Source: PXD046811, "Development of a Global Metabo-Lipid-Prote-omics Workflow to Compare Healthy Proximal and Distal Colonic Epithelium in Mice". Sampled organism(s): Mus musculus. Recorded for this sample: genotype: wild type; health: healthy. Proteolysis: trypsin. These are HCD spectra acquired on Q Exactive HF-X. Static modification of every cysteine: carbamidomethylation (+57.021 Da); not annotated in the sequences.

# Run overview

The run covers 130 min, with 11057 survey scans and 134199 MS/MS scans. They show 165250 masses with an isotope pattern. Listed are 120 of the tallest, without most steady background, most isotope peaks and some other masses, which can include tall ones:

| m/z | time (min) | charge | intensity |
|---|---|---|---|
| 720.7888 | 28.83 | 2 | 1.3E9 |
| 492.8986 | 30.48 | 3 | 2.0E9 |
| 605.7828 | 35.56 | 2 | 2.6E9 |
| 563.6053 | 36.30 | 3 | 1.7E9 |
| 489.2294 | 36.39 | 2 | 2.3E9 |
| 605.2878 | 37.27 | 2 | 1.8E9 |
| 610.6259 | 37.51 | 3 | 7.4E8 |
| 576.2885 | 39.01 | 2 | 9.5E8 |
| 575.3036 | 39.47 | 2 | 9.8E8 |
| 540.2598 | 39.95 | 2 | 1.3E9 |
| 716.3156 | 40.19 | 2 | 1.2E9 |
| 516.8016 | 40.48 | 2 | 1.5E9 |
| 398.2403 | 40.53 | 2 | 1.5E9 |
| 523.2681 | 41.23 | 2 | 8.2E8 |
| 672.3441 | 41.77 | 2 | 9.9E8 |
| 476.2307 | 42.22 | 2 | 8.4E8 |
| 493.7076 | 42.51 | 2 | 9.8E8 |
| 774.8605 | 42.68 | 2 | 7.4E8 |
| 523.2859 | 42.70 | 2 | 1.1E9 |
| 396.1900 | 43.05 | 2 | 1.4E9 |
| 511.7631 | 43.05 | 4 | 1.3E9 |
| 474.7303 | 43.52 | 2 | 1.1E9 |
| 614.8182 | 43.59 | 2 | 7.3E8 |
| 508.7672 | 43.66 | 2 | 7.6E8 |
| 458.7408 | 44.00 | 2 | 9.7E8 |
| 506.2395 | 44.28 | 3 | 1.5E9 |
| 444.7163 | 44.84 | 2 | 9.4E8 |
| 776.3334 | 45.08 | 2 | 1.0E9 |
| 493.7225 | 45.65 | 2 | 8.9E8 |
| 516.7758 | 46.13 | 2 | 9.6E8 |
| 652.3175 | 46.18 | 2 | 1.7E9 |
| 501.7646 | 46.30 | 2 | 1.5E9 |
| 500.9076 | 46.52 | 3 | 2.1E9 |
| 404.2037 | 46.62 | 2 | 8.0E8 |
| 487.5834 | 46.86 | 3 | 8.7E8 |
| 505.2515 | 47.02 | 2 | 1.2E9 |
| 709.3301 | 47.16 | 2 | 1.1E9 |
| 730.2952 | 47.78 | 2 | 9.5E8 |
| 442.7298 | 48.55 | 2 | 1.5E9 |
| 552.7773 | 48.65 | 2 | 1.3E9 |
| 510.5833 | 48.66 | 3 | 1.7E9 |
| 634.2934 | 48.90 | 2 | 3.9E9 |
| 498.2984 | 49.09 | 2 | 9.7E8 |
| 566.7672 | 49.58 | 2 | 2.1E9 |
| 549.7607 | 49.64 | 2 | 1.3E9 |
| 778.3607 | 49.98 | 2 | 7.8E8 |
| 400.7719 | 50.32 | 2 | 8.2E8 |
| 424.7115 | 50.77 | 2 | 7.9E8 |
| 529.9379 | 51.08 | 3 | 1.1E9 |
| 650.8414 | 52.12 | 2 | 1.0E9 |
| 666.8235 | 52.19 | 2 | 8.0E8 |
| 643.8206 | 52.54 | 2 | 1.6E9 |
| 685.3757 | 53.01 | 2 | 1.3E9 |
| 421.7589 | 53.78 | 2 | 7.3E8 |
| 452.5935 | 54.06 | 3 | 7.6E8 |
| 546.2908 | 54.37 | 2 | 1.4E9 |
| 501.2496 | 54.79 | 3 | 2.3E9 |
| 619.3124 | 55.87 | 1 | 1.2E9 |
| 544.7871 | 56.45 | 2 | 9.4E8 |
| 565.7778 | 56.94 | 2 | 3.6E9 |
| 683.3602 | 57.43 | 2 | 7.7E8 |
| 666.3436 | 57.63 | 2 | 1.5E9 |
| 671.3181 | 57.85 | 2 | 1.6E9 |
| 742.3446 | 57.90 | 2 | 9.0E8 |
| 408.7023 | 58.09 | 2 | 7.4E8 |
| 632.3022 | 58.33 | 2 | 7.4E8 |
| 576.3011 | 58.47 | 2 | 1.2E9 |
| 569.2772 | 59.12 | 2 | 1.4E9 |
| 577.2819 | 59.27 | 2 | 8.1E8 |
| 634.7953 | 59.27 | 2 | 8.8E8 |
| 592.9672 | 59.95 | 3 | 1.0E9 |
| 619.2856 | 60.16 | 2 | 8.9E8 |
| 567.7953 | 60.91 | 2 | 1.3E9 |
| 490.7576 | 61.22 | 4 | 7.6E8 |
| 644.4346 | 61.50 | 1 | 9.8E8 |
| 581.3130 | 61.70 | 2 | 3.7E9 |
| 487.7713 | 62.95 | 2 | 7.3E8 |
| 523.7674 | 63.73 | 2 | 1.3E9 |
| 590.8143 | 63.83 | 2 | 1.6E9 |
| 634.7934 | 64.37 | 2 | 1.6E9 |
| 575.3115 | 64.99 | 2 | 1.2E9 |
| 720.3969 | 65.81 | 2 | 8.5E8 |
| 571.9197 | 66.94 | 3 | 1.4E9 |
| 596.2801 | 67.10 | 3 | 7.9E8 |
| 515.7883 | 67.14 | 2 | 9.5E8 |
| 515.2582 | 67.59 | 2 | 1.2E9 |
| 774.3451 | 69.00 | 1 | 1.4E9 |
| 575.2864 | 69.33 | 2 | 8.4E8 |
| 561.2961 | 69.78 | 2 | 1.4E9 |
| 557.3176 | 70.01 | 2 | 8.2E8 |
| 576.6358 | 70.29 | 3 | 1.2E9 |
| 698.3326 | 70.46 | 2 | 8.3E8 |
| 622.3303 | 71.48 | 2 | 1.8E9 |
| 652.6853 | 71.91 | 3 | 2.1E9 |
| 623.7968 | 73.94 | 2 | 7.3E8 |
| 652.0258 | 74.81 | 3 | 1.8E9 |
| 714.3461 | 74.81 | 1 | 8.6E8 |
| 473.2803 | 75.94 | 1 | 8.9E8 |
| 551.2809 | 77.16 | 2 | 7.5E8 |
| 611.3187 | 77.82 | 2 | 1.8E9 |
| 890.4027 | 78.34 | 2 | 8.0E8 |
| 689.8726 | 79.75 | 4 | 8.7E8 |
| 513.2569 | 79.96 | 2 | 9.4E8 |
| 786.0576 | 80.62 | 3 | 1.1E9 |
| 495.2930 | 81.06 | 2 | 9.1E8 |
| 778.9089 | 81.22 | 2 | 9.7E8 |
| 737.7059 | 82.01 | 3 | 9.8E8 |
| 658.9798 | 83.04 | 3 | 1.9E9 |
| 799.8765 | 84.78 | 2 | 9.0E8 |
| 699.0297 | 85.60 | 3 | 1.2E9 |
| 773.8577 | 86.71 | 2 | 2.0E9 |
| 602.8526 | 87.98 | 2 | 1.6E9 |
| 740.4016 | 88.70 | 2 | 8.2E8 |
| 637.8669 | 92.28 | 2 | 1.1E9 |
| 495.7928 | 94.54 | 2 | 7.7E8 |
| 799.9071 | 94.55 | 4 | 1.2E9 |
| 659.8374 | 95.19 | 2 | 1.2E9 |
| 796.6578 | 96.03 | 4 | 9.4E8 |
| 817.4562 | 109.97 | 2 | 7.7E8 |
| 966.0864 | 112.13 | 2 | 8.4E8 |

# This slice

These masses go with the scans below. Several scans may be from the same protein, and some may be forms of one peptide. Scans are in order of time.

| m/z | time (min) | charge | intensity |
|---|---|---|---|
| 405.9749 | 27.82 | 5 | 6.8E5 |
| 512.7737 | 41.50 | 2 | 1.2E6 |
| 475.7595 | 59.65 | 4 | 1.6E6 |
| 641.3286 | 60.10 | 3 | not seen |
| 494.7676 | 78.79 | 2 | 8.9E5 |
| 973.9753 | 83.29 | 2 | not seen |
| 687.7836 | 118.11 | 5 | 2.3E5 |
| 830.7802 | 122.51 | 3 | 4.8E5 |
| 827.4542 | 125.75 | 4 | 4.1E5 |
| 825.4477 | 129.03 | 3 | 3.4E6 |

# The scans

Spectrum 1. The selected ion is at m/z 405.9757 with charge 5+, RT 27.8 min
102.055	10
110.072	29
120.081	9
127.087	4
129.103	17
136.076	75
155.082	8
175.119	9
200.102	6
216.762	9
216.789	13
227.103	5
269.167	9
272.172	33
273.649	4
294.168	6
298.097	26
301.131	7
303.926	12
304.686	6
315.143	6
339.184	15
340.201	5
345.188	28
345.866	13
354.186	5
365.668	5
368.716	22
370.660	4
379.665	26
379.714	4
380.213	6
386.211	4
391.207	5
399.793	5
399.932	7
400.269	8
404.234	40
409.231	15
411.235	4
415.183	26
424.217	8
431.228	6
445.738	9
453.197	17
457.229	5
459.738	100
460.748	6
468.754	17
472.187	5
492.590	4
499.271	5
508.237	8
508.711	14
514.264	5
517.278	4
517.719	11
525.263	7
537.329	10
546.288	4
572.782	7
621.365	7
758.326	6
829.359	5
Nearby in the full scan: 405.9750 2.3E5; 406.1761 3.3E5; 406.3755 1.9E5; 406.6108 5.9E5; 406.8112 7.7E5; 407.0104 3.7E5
Call: RHYN(+0.98)GEAYEDDEHHPR [95%]
Peaks accounted for: 175.119 y1, 272.172 y2, 409.231 y3, 546.288 y4, 273.649 y4^2+, 453.197 y7^2+, 517.719 y8^2+, 294.168 b2, 457.229 b3, 315.143 b5^2+, 758.326 b6, 379.665 b6^2+, 829.359 b7, 415.183 b7^2+, 508.711 y8-18^2+, 370.660 b6-18^2+, 102.055 immonium E, 110.072 immonium H, 136.076 immonium Y

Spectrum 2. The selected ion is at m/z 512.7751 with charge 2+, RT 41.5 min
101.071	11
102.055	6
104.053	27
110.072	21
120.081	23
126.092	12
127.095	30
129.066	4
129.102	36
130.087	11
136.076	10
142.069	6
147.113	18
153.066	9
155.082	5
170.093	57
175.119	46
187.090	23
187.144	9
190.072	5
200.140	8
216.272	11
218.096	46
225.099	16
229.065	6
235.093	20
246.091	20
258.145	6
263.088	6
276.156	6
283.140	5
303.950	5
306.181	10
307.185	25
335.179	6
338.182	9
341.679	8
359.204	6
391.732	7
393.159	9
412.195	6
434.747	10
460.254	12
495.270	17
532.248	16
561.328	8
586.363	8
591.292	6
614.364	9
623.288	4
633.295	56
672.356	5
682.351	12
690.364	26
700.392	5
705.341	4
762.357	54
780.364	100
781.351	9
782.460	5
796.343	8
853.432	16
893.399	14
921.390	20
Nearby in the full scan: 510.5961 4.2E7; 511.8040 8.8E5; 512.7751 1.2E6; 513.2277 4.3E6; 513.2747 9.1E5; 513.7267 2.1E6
Call: TLQPPESPR [90%]
Peaks accounted for: 175.119 y1, 359.204 y3, 682.351 y6, 341.679 y6^2+, 187.144 a2, 101.071 immonium Q, 102.055 immonium E
Looks chimeric with: MMGNMTSPR (2+), giving 263.088 b2, 460.254 y4, 591.292 y5, 762.357 y7, 893.399 y8

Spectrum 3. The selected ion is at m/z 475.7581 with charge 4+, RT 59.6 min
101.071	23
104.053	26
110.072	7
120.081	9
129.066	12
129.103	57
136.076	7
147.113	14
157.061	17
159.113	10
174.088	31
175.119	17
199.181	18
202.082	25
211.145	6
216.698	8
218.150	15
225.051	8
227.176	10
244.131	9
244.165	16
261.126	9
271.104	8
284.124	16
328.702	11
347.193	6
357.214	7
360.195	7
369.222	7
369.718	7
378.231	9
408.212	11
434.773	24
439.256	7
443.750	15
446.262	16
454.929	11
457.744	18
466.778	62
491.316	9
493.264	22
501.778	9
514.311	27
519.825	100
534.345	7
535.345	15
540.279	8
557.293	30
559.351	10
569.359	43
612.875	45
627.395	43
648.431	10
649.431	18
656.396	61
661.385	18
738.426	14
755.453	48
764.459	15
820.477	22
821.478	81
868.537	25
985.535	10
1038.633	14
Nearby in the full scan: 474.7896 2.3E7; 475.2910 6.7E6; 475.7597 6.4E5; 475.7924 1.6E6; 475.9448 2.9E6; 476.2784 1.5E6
Call: ILEAHHNVAQMPLVEAK [99%]
Peaks accounted for: 147.113 y1, 218.150 y2, 347.193 y3, 446.262 y4, 559.351 y5, 656.396 y6, 328.702 y6^2+, 227.176 b2, 408.212 b7^2+, 457.744 b8^2+, 493.264 b9^2+, 557.293 b10^2+, 129.103 y1-18, 199.181 a2, 439.256 int(PLVE), 101.071 immonium Q, 104.053 immonium M, 110.072 immonium H
Looks chimeric with: NSSVGLIQLNRPK (3+), giving 202.082 b2, 244.165 y2, 514.311 y4, 627.395 y5, 755.453 y6, 868.537 y7

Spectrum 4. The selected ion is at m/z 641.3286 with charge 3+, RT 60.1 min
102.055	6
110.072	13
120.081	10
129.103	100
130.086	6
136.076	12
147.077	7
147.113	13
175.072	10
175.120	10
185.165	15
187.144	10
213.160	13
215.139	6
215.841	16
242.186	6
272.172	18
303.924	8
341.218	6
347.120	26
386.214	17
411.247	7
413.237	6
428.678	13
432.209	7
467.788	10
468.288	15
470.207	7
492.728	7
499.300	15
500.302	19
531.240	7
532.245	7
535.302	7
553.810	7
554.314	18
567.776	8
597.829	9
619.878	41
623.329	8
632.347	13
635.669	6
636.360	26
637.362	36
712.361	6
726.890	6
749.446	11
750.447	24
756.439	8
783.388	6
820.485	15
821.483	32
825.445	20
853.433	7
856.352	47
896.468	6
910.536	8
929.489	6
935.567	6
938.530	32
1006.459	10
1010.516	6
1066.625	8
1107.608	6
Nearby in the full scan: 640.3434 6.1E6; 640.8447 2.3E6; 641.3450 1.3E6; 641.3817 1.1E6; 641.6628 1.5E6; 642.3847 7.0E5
Call: RPEELSLLKPSSDYCK [90%]
Peaks accounted for: 147.113 y1, 470.207 y3, 856.352 y7, 428.678 y7^2+, 492.728 y8^2+, 712.361 b6, 825.445 b7, 938.530 b8, 1066.625 b9, 726.890 b13^2+, 129.103 y1-18, 130.086 y1-17, 910.536 a8, 102.055 immonium E, 136.076 immonium Y

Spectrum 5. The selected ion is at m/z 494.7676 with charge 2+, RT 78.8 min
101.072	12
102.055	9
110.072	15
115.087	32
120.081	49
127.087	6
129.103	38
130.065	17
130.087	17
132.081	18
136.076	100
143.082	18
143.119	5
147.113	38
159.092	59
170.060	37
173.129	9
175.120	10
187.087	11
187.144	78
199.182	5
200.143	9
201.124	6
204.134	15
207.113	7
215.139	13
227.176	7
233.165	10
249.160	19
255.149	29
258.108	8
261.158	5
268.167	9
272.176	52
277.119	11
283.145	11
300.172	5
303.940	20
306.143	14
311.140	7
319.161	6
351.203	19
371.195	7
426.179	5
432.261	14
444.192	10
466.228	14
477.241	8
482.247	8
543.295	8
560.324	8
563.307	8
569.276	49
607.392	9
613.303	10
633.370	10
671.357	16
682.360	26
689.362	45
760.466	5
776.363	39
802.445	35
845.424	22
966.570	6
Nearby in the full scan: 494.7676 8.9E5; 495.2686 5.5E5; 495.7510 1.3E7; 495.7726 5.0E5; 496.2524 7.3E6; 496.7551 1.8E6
Call: WIEQWVK [99%]
Peaks accounted for: 147.113 y1, 432.261 y3, 560.324 y4, 689.362 y5, 802.445 y6, 300.172 b2, 129.103 y1-18, 130.087 y1-17, 543.295 y4-17, 671.357 y5-18, 272.176 a2, 371.195 int(IEQ), 426.179 int(EQW-18), 444.192 int(EQW), 101.072 immonium Q, 102.055 immonium E, 159.092 immonium W
Looks chimeric with: TIYFFGDK (2+), giving 215.139 b2, 319.161 y3, 466.228 y4, 613.303 y5, 776.363 y6

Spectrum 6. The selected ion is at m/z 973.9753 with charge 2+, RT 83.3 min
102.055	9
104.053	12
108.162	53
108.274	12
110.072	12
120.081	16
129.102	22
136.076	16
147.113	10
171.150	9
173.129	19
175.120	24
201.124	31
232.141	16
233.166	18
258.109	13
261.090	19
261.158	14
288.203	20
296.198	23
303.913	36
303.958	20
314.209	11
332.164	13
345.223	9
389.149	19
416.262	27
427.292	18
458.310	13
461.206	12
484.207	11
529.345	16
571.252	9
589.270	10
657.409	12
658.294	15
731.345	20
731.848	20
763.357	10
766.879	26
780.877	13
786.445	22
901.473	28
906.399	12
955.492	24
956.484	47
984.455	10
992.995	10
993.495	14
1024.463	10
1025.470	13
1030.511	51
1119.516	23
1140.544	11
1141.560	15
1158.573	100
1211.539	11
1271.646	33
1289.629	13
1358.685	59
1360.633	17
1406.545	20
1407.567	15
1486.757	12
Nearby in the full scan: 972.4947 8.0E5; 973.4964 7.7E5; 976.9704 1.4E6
Call: SLMEQSIQEDEQLQLR [99%]
Peaks accounted for: 175.120 y1, 288.203 y2, 416.262 y3, 529.345 y4, 657.409 y5, 786.445 y6, 901.473 y7, 1030.511 y8, 1158.573 y9, 1271.646 y10, 1358.685 y11, 1486.757 y12, 201.124 b2, 332.164 b3, 461.206 b4, 589.270 b5, 1140.544 y9-18, 1141.560 y9-17, 571.252 b5-18, 658.294 b6-18, 173.129 a2, 258.109 int(EQ), 261.090 int(ME), 389.149 int(MEQ), 102.055 immonium E, 104.053 immonium M

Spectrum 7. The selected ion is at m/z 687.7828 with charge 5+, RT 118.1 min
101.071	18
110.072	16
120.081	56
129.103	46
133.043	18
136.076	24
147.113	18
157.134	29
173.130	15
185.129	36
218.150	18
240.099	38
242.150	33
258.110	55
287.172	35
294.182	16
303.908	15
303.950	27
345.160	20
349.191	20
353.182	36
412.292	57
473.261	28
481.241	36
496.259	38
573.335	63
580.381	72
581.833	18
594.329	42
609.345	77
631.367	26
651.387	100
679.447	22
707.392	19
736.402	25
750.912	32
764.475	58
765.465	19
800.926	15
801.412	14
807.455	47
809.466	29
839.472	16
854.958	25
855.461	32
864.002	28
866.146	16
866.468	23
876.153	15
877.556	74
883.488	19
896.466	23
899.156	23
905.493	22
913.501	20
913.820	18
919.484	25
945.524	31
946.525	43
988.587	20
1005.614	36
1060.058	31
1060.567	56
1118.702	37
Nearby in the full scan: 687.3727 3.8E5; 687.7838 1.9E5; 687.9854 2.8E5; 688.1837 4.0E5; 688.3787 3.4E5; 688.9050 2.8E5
Call: KAVLPAVCFNRPFLIVIYHTSAQSILFMAK [90%]
Peaks accounted for: 147.113 y1, 218.150 y2, 349.191 y3, 496.259 y4, 609.345 y5, 809.466 y7, 854.958 y15^2+, 866.146 y22^3+, 919.484 y23^3+, 412.292 b4, 580.381 b6, 679.447 b7, 839.472 b8, 750.912 b13^2+, 807.455 b14^2+, 864.002 b15^2+, 876.153 b23^3+, 129.103 y1-18, 101.071 immonium Q, 110.072 immonium H, 120.081 immonium F, 133.043 immonium C(cam), 136.076 immonium Y, 855.461 y15^2+ isotope
Looks chimeric with: EQLQLLPLFFK (2+), giving 258.110 b2, 294.182 y2, 651.387 y5, 764.475 y6, 877.556 y7, 1005.614 y8, 1118.702 y9

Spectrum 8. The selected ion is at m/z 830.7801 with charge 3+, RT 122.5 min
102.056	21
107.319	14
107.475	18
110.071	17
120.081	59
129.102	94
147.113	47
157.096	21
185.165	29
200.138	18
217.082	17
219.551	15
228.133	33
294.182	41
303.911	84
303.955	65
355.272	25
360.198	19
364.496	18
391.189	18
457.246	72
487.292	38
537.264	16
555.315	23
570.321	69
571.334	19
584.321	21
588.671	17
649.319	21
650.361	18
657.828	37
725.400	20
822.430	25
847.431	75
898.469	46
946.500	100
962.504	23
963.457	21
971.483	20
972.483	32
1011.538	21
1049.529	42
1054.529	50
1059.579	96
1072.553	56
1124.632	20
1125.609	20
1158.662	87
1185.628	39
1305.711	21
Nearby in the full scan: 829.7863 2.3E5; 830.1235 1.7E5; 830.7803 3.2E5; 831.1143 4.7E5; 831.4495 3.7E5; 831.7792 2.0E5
Call: KLISELDDGTLM(+15.99)VLVNYIYFK [99%]
Peaks accounted for: 147.113 y1, 294.182 y2, 457.246 y3, 570.321 y4, 847.431 y6, 946.500 y7, 1059.579 y8, 1158.662 y9, 1305.711 y10, 355.272 b3, 571.334 b5, 1072.553 b10, 1185.628 b11, 129.102 y1-18, 1054.529 b10-18, 584.321 b11-18^2+, 657.828 b12-18^2+, 217.082 int(SE), 360.198 int(LM(+15.99)V), 102.056 immonium E, 120.081 immonium F

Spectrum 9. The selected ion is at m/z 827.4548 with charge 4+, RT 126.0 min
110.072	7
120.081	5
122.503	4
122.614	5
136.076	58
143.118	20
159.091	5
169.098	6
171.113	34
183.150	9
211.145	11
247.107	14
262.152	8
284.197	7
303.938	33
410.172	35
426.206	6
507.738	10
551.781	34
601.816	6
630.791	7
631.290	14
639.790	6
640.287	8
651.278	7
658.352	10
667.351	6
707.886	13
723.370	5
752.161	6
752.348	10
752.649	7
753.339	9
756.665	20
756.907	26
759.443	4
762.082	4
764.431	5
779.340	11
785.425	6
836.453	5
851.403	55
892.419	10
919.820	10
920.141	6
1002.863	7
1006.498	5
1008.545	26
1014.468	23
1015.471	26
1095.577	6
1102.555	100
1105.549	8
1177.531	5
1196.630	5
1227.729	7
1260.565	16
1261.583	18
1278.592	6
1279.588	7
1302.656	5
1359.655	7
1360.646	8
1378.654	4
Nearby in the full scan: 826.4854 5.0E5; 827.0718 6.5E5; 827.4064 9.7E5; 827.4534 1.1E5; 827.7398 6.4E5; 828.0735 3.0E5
Call: AVLPAVCFNRPFLIVIYHTSAQSILFMAK [60%]
Peaks accounted for: 1008.545 y9, 1095.577 y10, 1196.630 y11, 667.351 y12^2+, 171.113 b2, 284.197 b3, 658.352 y12-18^2+, 143.118 a2, 110.072 immonium H, 120.081 immonium F, 136.076 immonium Y
Looks chimeric with: HGWEELVYYTVPLIQEMESR (3+), giving 262.152 y2, 651.278 y5, 851.403 b7, 892.419 y7, 1014.468 b8, 1102.555 y9, 1177.531 b9

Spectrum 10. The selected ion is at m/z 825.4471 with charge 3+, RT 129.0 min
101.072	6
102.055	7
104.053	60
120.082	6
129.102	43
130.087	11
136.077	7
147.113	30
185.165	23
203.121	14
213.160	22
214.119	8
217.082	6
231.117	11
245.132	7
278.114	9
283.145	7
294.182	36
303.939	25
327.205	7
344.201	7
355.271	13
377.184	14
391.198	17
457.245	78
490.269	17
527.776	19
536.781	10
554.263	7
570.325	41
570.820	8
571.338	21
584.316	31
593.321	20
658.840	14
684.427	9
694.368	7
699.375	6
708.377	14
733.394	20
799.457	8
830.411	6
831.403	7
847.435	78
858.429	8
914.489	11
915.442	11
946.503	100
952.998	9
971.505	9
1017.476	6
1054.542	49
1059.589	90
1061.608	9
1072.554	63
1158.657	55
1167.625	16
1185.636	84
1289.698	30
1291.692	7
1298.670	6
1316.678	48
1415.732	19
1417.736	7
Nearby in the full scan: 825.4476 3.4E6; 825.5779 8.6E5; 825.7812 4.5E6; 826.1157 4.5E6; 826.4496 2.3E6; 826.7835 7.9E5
Against scan 8, this peptide measures about 16.00 Da lighter. Shared peaks include scan 8's y1, y2, y3, y4, y6, y7, y8 and y9. Moved by the same mass: scan 8's y10 to 1289.698.
Call: KLISELDDGTLMVLVNYIYFK [99%]
Peaks accounted for: 147.113 y1, 294.182 y2, 457.245 y3, 570.325 y4, 733.394 y5, 847.435 y6, 946.503 y7, 1059.589 y8, 1158.657 y9, 1289.698 y10, 355.271 b3, 684.427 b6, 799.457 b7, 914.489 b8, 971.505 b9, 1072.554 b10, 536.781 b10^2+, 1185.636 b11, 593.321 b11^2+, 1316.678 b12, 658.840 b12^2+, 708.377 b13^2+, 952.998 b17^2+, 129.102 y1-18, 130.087 y1-17, 830.411 y6-17, 1054.542 b10-18, 527.776 b10-18^2+, 1167.625 b11-18, 584.316 b11-18^2+, 1298.670 b12-18, 699.375 b13-18^2+, 185.165 int(VL-28), 203.121 int(MV-28), 213.160 int(VL), 214.119 int(VN), 217.082 int(SE), 231.117 int(MV), 245.132 int(LM), 278.114 int(NY), 327.205 int(LVN), 344.201 int(LMV), 377.184 int(VNY), 391.198 int(NYI), 490.269 int(LVNY), 554.263 int(NYIY), 102.055 immonium E, 104.053 immonium M, 120.082 immonium F, 136.077 immonium Y

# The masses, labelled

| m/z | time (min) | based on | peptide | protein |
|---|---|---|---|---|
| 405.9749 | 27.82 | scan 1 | RHYN(+0.98)GEAYEDDEHHPR | Dnaja1 |
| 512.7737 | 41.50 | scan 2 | TLQPPESPR | Phldb1 |
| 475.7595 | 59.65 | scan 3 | ILEAHHNVAQMPLVEAK | Fermt1 |
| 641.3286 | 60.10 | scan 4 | RPEELSLLKPSSDYCK | Fermt1 |
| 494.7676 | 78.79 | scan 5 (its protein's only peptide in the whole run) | WIEQWVK | Ak6 (rests on one peptide) |
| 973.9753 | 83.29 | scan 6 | SLMEQSIQEDEQLQLR | Fermt1 |
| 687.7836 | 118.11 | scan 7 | KAVLPAVCFNRPFLIVIYHTSAQSILFMAK | Serpina3k |
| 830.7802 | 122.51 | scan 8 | KLISELDDGTLM(+15.99)VLVNYIYFK | Serpina3k |
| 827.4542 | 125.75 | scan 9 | AVLPAVCFNRPFLIVIYHTSAQSILFMAK (uncertain) | Serpina3k, if the peptide is right |
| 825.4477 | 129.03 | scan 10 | KLISELDDGTLMVLVNYIYFK | Serpina3k |

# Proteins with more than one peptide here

- Scans 3, 4 and 6: 3 peptides of Fermitin family homolog 1 (Fermt1, P59113). These scans cover residues 132-147, 256-271 and 536-552 of its 677 residues.
- Scans 7, 8 and 10: 2 peptides of Serine (or cysteine) peptidase inhibitor, clade A, member 3K (Serpina3k, A0A0R4J0I1). These scans cover residues 193-213 and 384-413 of its 418 residues. Scan 9 may belong here too.